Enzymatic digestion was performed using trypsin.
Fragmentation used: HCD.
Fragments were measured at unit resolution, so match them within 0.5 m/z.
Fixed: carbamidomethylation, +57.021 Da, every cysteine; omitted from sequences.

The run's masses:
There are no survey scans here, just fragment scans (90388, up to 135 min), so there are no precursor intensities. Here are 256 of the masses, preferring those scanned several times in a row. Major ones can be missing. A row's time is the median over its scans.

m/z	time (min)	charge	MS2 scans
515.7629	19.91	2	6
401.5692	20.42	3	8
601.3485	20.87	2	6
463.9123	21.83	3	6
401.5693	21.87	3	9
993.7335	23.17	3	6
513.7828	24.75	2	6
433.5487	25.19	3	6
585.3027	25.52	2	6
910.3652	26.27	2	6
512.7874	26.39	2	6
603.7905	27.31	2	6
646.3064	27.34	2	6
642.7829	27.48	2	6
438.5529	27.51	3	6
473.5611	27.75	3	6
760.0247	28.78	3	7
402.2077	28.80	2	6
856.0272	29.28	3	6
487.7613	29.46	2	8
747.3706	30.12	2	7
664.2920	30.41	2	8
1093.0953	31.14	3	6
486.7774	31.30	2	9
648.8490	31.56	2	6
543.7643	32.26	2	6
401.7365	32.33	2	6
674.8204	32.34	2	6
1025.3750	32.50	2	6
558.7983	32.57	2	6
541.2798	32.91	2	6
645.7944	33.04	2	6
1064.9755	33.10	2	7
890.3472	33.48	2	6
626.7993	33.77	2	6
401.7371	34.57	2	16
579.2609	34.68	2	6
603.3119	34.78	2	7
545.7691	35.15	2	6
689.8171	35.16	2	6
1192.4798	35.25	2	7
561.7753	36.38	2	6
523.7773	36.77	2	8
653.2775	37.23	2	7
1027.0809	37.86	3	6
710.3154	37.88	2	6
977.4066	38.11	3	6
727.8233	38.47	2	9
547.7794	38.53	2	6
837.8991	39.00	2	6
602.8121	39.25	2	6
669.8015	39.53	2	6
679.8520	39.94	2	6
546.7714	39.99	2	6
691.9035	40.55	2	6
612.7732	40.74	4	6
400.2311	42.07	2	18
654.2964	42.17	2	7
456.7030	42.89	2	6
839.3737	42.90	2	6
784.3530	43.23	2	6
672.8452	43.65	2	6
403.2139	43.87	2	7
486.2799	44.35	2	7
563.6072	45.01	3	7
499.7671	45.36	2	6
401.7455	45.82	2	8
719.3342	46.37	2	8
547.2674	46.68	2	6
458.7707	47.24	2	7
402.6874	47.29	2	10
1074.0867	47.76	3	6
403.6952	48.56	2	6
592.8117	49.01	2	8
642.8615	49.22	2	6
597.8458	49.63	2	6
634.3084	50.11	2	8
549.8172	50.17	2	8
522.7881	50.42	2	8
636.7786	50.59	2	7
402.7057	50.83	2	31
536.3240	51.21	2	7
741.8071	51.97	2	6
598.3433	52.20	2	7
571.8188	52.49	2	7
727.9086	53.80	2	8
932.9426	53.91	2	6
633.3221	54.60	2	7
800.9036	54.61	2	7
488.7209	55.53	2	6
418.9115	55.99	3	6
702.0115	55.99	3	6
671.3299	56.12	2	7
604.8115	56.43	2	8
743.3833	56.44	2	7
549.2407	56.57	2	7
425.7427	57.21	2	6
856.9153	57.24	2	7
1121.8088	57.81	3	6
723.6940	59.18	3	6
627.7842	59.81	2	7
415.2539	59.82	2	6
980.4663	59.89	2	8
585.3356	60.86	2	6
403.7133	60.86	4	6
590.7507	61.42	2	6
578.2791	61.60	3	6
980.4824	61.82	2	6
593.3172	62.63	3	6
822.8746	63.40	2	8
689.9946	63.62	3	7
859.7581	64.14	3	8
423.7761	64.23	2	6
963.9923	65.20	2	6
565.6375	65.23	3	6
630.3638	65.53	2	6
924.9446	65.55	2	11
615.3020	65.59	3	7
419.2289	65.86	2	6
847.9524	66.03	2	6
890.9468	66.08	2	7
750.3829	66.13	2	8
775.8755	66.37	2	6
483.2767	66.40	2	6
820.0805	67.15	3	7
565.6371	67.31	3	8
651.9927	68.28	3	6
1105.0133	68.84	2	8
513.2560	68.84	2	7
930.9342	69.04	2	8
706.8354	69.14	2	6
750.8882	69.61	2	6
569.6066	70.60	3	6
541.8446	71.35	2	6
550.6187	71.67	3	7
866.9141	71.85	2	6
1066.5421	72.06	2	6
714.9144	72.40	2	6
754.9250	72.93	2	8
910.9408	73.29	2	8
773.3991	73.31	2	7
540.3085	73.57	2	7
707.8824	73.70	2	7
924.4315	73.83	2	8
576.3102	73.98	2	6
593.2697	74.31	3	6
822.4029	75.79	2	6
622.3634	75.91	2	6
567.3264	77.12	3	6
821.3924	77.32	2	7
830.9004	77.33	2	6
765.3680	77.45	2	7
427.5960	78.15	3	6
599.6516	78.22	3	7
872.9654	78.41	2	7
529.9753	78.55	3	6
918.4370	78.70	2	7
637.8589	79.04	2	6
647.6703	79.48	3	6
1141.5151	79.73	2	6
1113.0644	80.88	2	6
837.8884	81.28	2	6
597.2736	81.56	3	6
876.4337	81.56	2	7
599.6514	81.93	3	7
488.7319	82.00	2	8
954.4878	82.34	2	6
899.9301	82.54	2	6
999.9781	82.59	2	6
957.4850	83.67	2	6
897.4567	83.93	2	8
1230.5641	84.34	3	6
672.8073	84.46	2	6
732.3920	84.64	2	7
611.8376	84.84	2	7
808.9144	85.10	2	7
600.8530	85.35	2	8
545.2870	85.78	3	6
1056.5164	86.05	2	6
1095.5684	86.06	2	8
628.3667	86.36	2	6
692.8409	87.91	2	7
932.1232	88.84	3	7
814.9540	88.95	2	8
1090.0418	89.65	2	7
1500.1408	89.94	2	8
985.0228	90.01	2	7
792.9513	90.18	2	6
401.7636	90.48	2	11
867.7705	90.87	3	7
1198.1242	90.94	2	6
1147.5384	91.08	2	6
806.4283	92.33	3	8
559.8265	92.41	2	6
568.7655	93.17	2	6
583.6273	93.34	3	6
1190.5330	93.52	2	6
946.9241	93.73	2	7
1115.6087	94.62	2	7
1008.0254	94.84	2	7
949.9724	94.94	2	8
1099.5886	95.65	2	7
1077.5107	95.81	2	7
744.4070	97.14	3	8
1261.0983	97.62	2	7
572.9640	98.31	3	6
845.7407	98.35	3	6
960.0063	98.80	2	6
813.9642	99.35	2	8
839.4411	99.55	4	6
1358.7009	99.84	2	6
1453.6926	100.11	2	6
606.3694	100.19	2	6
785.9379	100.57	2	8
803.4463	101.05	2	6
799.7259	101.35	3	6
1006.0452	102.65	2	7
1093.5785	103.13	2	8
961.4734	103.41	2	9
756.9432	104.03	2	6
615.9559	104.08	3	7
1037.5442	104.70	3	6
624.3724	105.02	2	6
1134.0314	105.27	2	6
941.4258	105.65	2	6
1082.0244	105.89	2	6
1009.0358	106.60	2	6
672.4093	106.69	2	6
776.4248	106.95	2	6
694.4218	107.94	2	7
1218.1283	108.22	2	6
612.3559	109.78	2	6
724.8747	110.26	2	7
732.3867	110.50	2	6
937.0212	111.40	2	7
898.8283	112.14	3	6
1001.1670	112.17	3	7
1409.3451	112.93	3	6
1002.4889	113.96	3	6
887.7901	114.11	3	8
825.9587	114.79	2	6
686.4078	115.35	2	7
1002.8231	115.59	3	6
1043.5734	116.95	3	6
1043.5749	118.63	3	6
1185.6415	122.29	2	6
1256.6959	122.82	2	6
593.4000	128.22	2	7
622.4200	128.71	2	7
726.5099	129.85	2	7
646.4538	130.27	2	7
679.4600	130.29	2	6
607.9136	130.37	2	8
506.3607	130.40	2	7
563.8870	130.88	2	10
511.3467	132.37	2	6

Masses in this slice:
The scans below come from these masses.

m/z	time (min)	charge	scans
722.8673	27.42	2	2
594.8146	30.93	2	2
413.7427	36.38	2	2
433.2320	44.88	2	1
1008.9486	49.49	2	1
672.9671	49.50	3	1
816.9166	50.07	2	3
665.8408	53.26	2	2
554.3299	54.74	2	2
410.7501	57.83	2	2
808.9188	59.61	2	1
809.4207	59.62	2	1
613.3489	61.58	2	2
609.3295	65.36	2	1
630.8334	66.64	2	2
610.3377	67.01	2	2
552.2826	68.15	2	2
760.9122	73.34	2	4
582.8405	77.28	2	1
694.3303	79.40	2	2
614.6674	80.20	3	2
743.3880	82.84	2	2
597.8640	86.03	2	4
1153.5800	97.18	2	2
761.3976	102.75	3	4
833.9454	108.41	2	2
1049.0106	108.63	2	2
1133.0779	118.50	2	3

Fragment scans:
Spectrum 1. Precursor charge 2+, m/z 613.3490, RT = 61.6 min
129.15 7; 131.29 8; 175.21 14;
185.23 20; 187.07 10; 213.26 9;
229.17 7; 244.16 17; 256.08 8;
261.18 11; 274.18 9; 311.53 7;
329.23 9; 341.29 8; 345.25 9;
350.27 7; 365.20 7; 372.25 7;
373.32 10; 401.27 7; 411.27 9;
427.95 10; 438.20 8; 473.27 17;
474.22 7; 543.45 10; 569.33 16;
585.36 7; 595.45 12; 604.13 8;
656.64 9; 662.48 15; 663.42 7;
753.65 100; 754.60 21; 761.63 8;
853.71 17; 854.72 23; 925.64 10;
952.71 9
Annotation: 753.65 = y7; 854.72 = y8; 754.60 = y7+i; 244.16 = b3; 473.27 = b5; 175.21 = y1; 543.45 = y5; 427.95 = y8^2; 274.18 = y2; 952.71 = b10; 656.64 = y6; 372.25 = b4; 474.22 = b5+i; 129.15 = b2
Call: AGDQTPIGVIVR
Probability: 0.99
Other candidates: none

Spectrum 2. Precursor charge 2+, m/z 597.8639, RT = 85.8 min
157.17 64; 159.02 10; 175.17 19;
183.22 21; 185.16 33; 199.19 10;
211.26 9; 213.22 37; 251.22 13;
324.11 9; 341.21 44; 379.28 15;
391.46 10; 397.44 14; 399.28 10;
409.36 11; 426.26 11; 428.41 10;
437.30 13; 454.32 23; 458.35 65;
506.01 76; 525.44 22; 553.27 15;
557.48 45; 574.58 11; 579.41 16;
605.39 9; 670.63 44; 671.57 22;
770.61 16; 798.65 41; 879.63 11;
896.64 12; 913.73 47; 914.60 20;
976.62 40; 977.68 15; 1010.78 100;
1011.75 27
Annotation: 1010.78 = y9; 506.01 = y9^2; 458.35 = y4; 157.17 = a2; 913.73 = y8; 557.48 = y5; 670.63 = y6; 798.65 = y7; 185.16 = b2; 1011.75 = y9+i; 525.44 = b5; 671.57 = y6+i; 914.60 = y8+i; 175.17 = y1; 379.28 = b4-H2O; 397.44 = b4; 896.64 = y8-NH3; 879.63 = a9
Call: AIPDQLVGIIR
Probability: 0.99
Other candidates: none

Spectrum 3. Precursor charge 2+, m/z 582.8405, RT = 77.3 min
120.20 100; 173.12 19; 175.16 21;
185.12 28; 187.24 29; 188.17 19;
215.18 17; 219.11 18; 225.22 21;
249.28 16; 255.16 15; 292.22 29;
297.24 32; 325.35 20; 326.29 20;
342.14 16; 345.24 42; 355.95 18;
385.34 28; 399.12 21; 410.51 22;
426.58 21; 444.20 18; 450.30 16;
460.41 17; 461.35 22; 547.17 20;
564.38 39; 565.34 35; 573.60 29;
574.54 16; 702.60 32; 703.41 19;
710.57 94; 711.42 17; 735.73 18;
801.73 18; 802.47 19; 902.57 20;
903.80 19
Annotation: 710.57 = y6; 385.34 = y3; 225.22 = b2-H2O; 175.16 = y1; 325.35 = b3-NH3; 355.95 = y6^2; 215.18 = a2; 711.42 = y6+i; 342.14 = b3; 255.16 = y2-NH3
Call: QNVLPLDLPR
Probability: 0.95
Other candidates: none

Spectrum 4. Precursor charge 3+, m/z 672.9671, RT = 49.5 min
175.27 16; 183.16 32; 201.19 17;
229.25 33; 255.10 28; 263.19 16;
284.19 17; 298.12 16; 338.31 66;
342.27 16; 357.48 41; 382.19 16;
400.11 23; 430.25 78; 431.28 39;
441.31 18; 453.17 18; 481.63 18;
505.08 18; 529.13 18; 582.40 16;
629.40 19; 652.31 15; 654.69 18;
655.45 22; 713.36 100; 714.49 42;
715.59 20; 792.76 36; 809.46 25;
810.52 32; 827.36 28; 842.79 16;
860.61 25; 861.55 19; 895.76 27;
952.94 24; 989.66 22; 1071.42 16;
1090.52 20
Annotation: 713.36 = y7; 430.25 = y4; 714.49 = y7+i; 357.48 = y7^2; 827.36 = b8; 1090.52 = y10; 842.79 = b16^2; 652.31 = b12^2
Call: GTHEDGETVTEFPADPEGK as its M+1 isotope
Probability: 0.90
Other candidates: none

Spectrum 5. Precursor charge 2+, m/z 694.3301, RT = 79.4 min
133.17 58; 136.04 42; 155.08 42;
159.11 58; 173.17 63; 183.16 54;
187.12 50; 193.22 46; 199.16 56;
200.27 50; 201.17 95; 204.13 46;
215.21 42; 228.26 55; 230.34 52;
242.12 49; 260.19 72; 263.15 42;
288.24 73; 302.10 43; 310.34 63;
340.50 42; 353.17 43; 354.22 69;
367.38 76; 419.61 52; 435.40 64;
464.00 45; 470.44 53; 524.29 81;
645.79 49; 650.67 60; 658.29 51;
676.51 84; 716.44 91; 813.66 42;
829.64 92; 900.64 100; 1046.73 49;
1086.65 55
Annotation: 900.64 = y8; 201.17 = b2; 829.64 = y7; 716.44 = y6; 367.38 = y3; 173.17 = a2; 159.11 = imm. W; 1086.65 = y9; 183.16 = b2-H2O; 204.13 = y2; 302.10 = b3; 136.04 = imm. Y
Call: AETWALADYYGK
Probability: 0.99
Other candidates: none

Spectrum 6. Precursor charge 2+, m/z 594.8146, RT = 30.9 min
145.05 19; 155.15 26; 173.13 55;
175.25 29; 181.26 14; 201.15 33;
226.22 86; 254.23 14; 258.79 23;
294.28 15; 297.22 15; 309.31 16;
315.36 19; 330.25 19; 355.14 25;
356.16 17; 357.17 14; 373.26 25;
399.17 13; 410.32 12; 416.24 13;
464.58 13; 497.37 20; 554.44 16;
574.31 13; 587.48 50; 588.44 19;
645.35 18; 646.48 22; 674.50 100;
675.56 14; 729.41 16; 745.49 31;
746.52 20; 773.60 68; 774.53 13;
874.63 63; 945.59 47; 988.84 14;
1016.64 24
Annotation: 674.50 = y6; 226.22 = b3-H2O; 773.60 = y7; 874.63 = y8; 173.13 = b2; 587.48 = y5; 945.59 = y9; 175.25 = y1; 155.15 = b2-H2O; 373.26 = y3-H2O; 1016.64 = y10; 497.37 = b6-H2O; 588.44 = y5+i; 315.36 = b4; 297.22 = b4-H2O; 675.56 = y6+i; 774.53 = y7+i; 416.24 = b5
Call: ATAATVSPVTDR
Probability: 0.99
Other candidates: none

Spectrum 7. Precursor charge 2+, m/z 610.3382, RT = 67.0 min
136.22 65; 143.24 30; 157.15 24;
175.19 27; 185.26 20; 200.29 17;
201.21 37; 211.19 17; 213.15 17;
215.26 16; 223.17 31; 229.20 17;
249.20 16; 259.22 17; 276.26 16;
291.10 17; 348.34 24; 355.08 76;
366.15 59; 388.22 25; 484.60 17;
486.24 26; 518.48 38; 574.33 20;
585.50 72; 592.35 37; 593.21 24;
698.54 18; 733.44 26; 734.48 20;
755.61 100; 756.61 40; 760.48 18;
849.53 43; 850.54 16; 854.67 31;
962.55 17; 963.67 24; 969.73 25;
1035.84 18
Annotation: 755.61 = y7; 585.50 = y5; 366.15 = b3; 756.61 = y7+i; 854.67 = y8; 223.17 = a2; 175.19 = y1; 969.73 = y9; 348.34 = b3-H2O; 157.15 = y1-H2O; 734.48 = b7; 698.54 = y6
Call: YSDVGLVTPLR
Probability: 0.99
Other candidates: none

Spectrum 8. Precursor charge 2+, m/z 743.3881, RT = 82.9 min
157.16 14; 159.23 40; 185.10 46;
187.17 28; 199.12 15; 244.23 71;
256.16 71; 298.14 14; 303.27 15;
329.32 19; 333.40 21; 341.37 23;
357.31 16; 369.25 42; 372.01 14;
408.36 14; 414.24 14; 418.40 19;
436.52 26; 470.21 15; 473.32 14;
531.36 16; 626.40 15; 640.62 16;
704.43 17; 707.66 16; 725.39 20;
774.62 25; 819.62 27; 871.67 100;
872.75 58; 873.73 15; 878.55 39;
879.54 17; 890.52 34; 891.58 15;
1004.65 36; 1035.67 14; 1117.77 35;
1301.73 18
Annotation: 256.16 = b3; 185.10 = b2; 369.25 = b4; 159.23 = imm. W; 1004.65 = y9; 1117.77 = y10; 890.52 = y8; 819.62 = y7; 341.37 = a4; 333.40 = y2; 1301.73 = y12; 704.43 = y6; 891.58 = y8+i; 157.16 = a2
Call: ALALLNAN[Deamidated]GENAWK
Probability: 0.98
Other candidates: none

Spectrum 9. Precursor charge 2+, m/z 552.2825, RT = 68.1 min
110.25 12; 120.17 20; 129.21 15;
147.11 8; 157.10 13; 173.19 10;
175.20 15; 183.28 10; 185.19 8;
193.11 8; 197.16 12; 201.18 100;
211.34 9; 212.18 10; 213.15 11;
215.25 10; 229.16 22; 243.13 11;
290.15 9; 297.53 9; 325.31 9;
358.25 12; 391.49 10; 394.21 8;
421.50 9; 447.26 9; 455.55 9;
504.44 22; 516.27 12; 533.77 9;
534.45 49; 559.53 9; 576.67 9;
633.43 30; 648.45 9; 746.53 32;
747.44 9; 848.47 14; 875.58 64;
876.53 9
Annotation: 201.18 = a2; 875.58 = y7; 746.53 = y6; 633.43 = y5; 504.44 = y4; 229.16 = b2; 175.20 = y1; 358.25 = b3; 747.44 = y6+i; 876.53 = y7+i; 290.15 = y2
Call: DIELEITDR
Probability: 0.99
Other candidates: none

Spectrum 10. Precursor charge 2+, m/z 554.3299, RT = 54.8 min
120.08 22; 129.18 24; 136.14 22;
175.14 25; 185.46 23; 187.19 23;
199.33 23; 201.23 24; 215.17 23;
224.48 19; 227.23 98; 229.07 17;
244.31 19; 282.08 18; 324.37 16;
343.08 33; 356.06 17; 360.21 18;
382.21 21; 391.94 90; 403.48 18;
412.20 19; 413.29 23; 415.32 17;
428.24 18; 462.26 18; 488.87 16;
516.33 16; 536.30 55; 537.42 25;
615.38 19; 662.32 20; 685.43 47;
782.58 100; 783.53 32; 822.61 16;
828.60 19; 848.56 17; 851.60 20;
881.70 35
Annotation: 782.58 = y7; 227.23 = b2; 391.94 = y7^2; 685.43 = y6; 881.70 = y8; 783.53 = y7+i; 175.14 = y1; 199.33 = a2; 215.17 = y2-NH3; 360.21 = y3; 848.56 = a8
Call: ILVPPEVQGR
Probability: 0.99
Other candidates: none

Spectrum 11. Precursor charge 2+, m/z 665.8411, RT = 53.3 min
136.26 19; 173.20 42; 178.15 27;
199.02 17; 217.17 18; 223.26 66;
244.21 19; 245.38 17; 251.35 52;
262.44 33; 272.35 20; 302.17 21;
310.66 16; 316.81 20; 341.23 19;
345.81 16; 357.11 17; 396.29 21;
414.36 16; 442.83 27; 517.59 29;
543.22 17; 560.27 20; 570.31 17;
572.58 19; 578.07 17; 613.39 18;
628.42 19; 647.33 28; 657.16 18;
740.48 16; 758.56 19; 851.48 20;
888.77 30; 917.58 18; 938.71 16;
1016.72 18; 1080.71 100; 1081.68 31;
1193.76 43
Annotation: 1080.71 = y9; 223.26 = a2; 251.35 = b2; 1193.76 = y10; 262.44 = y2; 1081.68 = y9+i; 396.29 = b3-H2O; 136.26 = imm. Y; 244.21 = y2-H2O; 657.16 = precursor-H2O^2; 917.58 = y8; 613.39 = b5; 414.36 = b3
Call: HIYAQIIDDSR
Probability: 0.99
Other candidates: none

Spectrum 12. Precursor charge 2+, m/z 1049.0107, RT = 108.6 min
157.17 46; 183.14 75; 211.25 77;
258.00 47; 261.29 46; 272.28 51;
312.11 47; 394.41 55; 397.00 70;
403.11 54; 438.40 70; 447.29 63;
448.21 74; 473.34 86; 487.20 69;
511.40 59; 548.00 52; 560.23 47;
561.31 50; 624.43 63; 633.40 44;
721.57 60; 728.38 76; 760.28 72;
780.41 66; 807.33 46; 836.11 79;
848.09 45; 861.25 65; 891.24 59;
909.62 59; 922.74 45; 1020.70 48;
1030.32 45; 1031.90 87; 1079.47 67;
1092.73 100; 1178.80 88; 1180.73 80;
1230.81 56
Annotation: 1178.80 = y12; 473.34 = b5; 447.29 = y5; 560.23 = y6; 261.29 = y3
Call: ATDGQAFDLDGSVFLLDAGGK
Probability: 0.90
Other candidates: none

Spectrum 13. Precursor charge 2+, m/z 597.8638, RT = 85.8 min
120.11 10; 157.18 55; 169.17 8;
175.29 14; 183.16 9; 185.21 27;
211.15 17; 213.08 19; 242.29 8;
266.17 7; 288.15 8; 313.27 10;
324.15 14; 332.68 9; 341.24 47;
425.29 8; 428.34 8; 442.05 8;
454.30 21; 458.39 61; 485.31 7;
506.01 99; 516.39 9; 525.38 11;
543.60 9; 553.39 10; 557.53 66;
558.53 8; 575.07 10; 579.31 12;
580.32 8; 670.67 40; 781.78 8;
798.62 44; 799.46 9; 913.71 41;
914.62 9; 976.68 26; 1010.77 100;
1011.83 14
Same precursor as scan 2 and at about the same time. The peaks in common include scan 2's y1, y4, y5, y6, y7, y8, y9 and y9^2.
Annotation: 1010.77 = y9; 506.01 = y9^2; 557.53 = y5; 458.39 = y4; 157.18 = a2; 798.62 = y7; 913.71 = y8; 670.67 = y6; 185.21 = b2; 1011.83 = y9+i; 175.29 = y1; 525.38 = b5; 914.62 = y8+i; 799.46 = y7+i; 288.15 = y2; 558.53 = y5+i
Call: AIPDQLVGIIR
Probability: 0.99
Other candidates: none

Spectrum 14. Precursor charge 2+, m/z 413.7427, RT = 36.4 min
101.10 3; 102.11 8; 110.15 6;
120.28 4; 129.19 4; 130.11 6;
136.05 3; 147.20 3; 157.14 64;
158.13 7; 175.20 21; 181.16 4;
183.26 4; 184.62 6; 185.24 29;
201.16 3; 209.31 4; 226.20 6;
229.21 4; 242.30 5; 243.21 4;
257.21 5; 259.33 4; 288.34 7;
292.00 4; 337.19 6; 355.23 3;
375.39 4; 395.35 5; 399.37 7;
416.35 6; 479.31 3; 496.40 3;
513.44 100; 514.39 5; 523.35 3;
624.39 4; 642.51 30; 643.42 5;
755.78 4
Annotation: 513.44 = y4; 157.14 = a2; 642.51 = y5; 185.24 = b2; 175.20 = y1; 399.37 = y3-NH3; 288.34 = y2; 416.35 = y3; 257.21 = y4^2; 514.39 = y4+i; 643.42 = y5+i; 496.40 = y4-NH3
Call: ALEPQLR
Probability: 0.99
Other candidates: none

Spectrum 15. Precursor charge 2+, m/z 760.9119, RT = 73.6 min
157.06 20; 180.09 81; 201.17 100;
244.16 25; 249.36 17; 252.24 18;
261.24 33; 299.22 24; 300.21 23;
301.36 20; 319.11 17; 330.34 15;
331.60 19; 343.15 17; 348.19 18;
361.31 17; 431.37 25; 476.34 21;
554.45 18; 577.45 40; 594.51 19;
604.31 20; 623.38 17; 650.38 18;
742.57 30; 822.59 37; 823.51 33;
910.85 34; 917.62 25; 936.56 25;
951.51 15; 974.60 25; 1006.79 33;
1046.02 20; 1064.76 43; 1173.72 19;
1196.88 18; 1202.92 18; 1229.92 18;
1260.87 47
Annotation: 1260.87 = y14; 577.45 = y5; 261.24 = b2; 974.60 = y10; 917.62 = y9; 244.16 = b2-NH3; 299.22 = y3-H2O; 476.34 = b5; 604.31 = b7; 1173.72 = y13; 348.19 = b3; 330.34 = b3-H2O
Call: LM[Oxidation]SGAAGGALVLM[Oxidation]GLK
Probability: 0.90
Other candidates: none

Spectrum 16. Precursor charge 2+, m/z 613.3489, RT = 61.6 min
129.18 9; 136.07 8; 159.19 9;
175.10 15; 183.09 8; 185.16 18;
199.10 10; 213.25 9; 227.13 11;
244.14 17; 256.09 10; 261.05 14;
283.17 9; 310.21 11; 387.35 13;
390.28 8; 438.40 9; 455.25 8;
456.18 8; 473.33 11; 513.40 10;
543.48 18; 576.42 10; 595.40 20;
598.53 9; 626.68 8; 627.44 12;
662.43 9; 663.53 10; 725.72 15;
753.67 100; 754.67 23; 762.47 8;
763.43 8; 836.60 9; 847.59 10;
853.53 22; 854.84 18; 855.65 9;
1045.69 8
Same precursor as scan 1 and at about the same time. Recurring here: that scan's b2, b3, b5, y1, y5 and y7.
Annotation: 753.67 = y7; 754.67 = y7+i; 543.48 = y5; 244.14 = b3; 175.10 = y1; 387.35 = y3; 473.33 = b5; 129.18 = b2; 836.60 = y8-H2O; 455.25 = b5-H2O
Call: AGDQTPIGVIVR
Probability: 0.99
Other candidates: none

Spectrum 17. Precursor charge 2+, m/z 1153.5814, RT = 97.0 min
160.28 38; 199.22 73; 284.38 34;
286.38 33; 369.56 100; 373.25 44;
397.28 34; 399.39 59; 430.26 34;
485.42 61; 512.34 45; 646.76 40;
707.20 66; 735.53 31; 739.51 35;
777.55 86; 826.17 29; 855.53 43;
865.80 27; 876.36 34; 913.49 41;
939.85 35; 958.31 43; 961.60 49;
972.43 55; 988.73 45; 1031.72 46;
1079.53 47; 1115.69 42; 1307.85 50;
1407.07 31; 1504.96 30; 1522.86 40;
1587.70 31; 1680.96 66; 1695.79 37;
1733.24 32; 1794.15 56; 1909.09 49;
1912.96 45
Annotation: no ion series assigned
Call: no reliable match

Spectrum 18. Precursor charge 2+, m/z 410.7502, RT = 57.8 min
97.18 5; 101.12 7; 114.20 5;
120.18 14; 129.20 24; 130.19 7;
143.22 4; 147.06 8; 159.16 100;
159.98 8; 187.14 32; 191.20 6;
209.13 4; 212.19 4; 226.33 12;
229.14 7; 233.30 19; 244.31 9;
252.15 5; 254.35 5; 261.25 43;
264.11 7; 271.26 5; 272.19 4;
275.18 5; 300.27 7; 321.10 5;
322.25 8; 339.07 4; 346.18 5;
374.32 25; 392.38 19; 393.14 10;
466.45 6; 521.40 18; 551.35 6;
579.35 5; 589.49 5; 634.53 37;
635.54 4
Annotation: 159.16 = a2; 261.25 = y2; 634.53 = y5; 187.14 = b2; 374.32 = y3; 129.20 = y1-H2O; 521.40 = y4; 120.18 = imm. F; 147.06 = y1; 300.27 = b3; 635.54 = y5+i
Call: SVLFLNK
Probability: 0.99
Other candidates: none

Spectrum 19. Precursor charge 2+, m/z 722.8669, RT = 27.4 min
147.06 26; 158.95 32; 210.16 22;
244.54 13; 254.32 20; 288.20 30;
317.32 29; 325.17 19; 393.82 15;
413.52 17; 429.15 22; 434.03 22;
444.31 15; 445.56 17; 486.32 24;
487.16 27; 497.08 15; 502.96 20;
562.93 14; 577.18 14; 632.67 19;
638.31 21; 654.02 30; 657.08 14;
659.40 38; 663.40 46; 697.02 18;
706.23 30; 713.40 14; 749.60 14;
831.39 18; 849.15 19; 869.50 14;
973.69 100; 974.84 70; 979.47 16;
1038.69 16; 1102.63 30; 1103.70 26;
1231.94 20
Annotation: 973.69 = y10; 974.84 = y10+i; 663.40 = y6; 1102.63 = y11; 1103.70 = y11+i; 147.06 = y1; 254.32 = b3-H2O; 325.17 = b4-H2O; 979.47 = b11-H2O; 444.31 = a5
Call: LASAEPAAAQSTEAK
Probability: 0.90
Other candidates: none

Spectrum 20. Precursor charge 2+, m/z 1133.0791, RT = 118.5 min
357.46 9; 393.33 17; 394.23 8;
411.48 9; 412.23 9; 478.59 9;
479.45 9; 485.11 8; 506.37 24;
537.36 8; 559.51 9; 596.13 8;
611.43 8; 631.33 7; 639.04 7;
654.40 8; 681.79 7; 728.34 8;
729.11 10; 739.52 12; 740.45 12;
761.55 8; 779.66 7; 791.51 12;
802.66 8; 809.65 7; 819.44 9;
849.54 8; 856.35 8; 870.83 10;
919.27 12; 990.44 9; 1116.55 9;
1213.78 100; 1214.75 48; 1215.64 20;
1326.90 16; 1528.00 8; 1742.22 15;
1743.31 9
Annotation: 1213.78 = y10; 1214.75 = y10+i; 506.37 = b5-H2O; 393.33 = b4-H2O; 1326.90 = y11; 1742.22 = y15; 919.27 = y16-H2O^2; 739.52 = b7; 1743.31 = y15+i; 411.48 = b4; 1116.55 = y9; 856.35 = y7; 809.65 = b8-NH3
Call: [Gln->pyro-Glu]-QIVSINTSLIPFLEHDDANR
Probability: 0.90
Other candidates: none

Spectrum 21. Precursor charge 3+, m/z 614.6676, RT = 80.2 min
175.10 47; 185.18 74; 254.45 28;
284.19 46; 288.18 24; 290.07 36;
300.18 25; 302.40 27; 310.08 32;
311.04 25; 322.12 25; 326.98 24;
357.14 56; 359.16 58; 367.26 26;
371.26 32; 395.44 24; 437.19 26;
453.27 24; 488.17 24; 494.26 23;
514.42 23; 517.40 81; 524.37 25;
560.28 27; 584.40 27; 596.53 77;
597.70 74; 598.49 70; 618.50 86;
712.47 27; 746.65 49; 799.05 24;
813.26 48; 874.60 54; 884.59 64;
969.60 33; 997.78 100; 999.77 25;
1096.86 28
Annotation: 997.78 = b10; 618.50 = y6; 517.40 = y5; 884.59 = b9; 359.16 = y3; 746.65 = y7; 175.10 = y1; 290.07 = b3; 310.08 = y6^2; 1096.86 = b11; 288.18 = y2
Call: FAALSAHDALVQTSAALR
Probability: 0.99
Other candidates: none

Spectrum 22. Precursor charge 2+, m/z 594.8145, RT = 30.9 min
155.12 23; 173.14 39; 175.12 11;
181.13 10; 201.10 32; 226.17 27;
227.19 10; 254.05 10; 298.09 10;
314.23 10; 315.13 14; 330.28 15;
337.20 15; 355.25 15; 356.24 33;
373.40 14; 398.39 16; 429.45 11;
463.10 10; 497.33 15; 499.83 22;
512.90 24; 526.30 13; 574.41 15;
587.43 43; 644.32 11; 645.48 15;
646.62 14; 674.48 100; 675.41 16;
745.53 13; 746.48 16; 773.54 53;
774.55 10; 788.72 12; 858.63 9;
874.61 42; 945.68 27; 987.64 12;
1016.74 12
Same precursor as scan 6 and at about the same time. Shared peaks include scan 6's b4, y1, y5, y6, y7, y8, y9 and y10.
Annotation: 674.48 = y6; 773.54 = y7; 587.43 = y5; 874.61 = y8; 173.14 = b2; 226.17 = b3-H2O; 945.68 = y9; 155.12 = b2-H2O; 398.39 = b5-H2O; 675.41 = y6+i; 497.33 = b6-H2O; 574.41 = a7; 315.13 = b4; 1016.74 = y10; 175.12 = y1; 774.55 = y7+i
Call: ATAATVSPVTDR
Probability: 0.99
Other candidates: none

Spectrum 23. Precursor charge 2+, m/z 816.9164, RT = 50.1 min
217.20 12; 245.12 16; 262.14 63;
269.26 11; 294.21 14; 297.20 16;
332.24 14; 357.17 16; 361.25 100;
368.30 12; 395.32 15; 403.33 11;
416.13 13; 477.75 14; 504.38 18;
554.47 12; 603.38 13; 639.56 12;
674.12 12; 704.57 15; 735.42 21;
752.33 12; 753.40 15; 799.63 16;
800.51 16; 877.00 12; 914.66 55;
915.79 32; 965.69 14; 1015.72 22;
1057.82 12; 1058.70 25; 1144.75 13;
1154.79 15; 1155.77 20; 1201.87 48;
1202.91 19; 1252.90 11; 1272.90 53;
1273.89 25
Annotation: 361.25 = b3; 262.14 = b2; 914.66 = y9; 1272.90 = y13; 1201.87 = y12; 915.79 = y9+i; 1273.89 = y13+i; 1015.72 = y10; 1202.91 = y12+i; 504.38 = y5; 800.51 = y8-NH3; 245.12 = b2-NH3; 799.63 = y8-H2O; 704.57 = y7; 332.24 = y3; 603.38 = y6; 1144.75 = y11; 403.33 = y4
Call: M[Oxidation]NVAGETPLTVTAGQK
Probability: 0.99
Other candidates: none

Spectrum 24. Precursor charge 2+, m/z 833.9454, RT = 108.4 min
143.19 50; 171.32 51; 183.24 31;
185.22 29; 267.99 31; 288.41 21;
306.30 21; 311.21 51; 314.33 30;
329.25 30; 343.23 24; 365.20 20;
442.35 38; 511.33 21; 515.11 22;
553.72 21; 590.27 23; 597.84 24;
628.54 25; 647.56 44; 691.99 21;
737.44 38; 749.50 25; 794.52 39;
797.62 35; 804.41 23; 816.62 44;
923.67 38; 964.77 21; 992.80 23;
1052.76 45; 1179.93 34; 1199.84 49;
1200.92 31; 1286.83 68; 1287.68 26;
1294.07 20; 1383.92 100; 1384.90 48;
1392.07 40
Annotation: 1383.92 = y11; 1286.83 = y10; 171.32 = b2; 143.19 = a2; 1199.84 = y9; 1384.90 = y11+i; 1052.76 = y8; 647.56 = y5; 794.52 = y6; 923.67 = y7; 1200.92 = y9+i; 1287.68 = y10+i; 288.41 = y2
Call: AVLPSFEEFPYVIR
Probability: 0.99
Other candidates: none

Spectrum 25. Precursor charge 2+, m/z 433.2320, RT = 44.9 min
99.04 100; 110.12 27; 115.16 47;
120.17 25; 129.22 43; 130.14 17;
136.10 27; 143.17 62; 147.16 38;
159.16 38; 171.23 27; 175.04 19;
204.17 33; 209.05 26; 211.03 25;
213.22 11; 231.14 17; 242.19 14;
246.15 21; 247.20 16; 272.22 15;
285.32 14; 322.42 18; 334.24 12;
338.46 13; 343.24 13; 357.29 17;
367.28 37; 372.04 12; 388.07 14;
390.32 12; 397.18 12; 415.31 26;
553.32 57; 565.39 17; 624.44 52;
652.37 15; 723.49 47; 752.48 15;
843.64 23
Annotation: 143.17 = b2; 553.32 = y4; 624.44 = y5; 115.16 = a2; 723.49 = y6; 129.22 = y1-H2O; 147.16 = y1; 159.16 = imm. W; 367.28 = y3; 204.17 = y2; 136.10 = imm. Y; 242.19 = b3
Call: AAVAWYGK
Probability: 0.99
Other candidates: none

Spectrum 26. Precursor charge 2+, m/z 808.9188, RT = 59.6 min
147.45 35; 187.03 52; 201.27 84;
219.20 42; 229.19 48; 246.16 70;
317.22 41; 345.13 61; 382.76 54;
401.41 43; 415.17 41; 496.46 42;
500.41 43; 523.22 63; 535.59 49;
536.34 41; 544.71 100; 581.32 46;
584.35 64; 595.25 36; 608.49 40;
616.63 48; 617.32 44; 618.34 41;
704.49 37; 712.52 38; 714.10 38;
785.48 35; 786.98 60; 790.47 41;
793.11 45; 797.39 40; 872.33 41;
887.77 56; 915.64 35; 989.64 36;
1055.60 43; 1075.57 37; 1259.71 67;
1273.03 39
Against scan 23, this peptide measures about 16.00 Da lighter. Recurring here: that scan's y7. Moved by the same mass: that scan's b2 to 246.16, b3 to 345.13.
Annotation: 246.16 = b2; 584.35 = b6-H2O; 345.13 = b3; 317.22 = a3; 704.49 = y7
Call: MNVAGETPLTVTAGQK
Probability: 0.90
Other candidates: none

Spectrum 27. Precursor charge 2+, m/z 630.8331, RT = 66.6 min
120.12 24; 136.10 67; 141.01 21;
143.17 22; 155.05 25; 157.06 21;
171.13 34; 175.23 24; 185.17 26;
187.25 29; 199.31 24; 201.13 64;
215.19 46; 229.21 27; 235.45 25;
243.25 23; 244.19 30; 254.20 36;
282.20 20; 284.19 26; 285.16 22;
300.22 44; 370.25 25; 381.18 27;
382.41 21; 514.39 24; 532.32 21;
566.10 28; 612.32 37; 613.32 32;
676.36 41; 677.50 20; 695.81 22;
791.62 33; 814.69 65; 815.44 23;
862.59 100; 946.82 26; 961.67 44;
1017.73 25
Annotation: 862.59 = y8; 201.13 = b2; 300.22 = b3; 961.67 = y9; 676.36 = y6; 791.62 = y7; 381.18 = b4-H2O; 120.12 = imm. F; 175.23 = y1; 157.06 = y1-H2O; 677.50 = y6+i; 282.20 = b3-H2O
Call: EAVVADFPGVTR
Probability: 0.99
Other candidates: none

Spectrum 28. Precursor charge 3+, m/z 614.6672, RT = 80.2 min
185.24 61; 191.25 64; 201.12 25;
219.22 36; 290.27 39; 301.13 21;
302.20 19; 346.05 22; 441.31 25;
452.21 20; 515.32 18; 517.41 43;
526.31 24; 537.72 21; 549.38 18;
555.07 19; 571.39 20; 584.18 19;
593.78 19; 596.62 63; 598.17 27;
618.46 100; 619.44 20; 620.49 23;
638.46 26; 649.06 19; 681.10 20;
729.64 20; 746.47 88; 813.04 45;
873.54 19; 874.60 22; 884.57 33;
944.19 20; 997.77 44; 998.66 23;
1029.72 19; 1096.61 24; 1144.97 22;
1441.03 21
Same precursor as scan 21 and at about the same time. Recurring here: that scan's b3, b9, b10, b11, y5, y6 and y7.
Annotation: 618.46 = y6; 746.47 = y7; 191.25 = a2; 997.77 = b10; 517.41 = y5; 290.27 = b3; 219.22 = b2; 884.57 = b9; 201.12 = b2-H2O; 1096.61 = b11; 998.66 = b10+i; 619.44 = y6+i; 1029.72 = y10; 515.32 = y10^2
Call: FAALSAHDALVQTSAALR
Probability: 0.99
Other candidates: none

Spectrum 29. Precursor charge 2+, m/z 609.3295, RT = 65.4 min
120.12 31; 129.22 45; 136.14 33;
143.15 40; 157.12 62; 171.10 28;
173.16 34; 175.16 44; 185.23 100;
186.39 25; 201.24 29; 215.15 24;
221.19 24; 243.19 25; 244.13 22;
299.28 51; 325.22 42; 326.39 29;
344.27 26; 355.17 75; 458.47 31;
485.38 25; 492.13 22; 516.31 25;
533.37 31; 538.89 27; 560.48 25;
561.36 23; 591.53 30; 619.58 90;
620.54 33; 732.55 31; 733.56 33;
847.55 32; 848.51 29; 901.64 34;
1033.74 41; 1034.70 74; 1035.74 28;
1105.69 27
Annotation: 185.23 = b2; 619.58 = y5; 157.12 = a2 or y1-H2O; 175.16 = y1; 1033.74 = y9; 620.54 = y5+i; 136.14 = imm. Y; 847.55 = y7; 732.55 = y6
Call: LAGEDIPLYAR
Probability: 0.99
Other candidates: none

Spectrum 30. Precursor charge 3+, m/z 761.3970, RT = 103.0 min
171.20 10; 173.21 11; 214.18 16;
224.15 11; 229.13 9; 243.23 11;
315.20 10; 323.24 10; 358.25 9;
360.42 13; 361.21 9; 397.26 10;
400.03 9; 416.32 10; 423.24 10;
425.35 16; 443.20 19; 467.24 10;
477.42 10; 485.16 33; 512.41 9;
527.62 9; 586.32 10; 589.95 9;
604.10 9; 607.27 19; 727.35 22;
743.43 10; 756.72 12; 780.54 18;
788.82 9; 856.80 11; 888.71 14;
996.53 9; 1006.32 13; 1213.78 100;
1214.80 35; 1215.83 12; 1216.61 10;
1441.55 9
Annotation: 1213.78 = y10; 1214.80 = y10+i; 485.16 = y8^2; 727.35 = y6; 443.20 = y11^3; 360.42 = y3; 756.72 = b7
Call: QIVSINTSLIPFLEHDDANR
Probability: 0.90
Other candidates: none

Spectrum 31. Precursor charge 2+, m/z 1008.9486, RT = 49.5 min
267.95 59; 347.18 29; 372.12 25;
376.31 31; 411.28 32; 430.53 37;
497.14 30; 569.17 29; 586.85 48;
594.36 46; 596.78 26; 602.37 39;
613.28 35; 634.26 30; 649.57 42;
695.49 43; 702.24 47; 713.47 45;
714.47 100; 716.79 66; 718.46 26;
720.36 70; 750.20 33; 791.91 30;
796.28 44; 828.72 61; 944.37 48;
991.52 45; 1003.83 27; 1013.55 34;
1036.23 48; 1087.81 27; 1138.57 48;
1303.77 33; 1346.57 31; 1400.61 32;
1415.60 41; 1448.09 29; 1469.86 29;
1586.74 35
Annotation: no ion series assigned
Call: unidentified

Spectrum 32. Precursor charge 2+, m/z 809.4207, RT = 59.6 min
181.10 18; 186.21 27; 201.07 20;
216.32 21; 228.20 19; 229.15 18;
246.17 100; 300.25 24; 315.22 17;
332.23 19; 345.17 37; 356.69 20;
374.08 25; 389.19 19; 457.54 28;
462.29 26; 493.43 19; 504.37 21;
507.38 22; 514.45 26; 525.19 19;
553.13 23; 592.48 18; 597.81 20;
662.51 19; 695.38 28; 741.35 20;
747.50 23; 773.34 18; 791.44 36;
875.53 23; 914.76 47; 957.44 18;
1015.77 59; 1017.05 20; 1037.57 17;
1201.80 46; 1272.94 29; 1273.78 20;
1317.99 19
Annotation: 246.17 = b2; 1015.77 = y10; 914.76 = y9; 1201.80 = y12; 345.17 = b3; 1272.94 = y13; 504.37 = y5; 1273.78 = y13+i; 332.23 = y3; 228.20 = b2-H2O; 315.22 = y3-NH3
Call: MNVAGETPLTVTAGQK as its M+1 isotope
Probability: 0.90
Other candidates: none

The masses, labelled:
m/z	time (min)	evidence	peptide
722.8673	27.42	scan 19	LASAEPAAAQSTEAK
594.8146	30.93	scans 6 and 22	ATAATVSPVTDR
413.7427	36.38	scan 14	ALEPQLR
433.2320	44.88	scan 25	AAVAWYGK
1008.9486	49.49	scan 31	unknown
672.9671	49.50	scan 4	GTHEDGETVTEFPADPEGK as its M+1 isotope
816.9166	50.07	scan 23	M[Oxidation]NVAGETPLTVTAGQK
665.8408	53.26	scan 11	HIYAQIIDDSR
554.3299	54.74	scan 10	ILVPPEVQGR
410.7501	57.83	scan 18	SVLFLNK
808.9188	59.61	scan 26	MNVAGETPLTVTAGQK
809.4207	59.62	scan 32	MNVAGETPLTVTAGQK as its M+1 isotope
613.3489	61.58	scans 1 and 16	AGDQTPIGVIVR
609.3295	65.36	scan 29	LAGEDIPLYAR
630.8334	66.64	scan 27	EAVVADFPGVTR
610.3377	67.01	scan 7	YSDVGLVTPLR
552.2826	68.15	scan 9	DIELEITDR
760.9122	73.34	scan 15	LM[Oxidation]SGAAGGALVLM[Oxidation]GLK
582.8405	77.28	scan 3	QNVLPLDLPR
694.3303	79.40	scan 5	AETWALADYYGK
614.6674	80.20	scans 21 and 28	FAALSAHDALVQTSAALR
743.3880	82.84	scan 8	ALALLNAN[Deamidated]GENAWK
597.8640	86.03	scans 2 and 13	AIPDQLVGIIR
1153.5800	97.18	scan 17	unknown
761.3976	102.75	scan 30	QIVSINTSLIPFLEHDDANR
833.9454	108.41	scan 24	AVLPSFEEFPYVIR
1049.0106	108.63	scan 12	ATDGQAFDLDGSVFLLDAGGK
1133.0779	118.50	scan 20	[Gln->pyro-Glu]-QIVSINTSLIPFLEHDDANR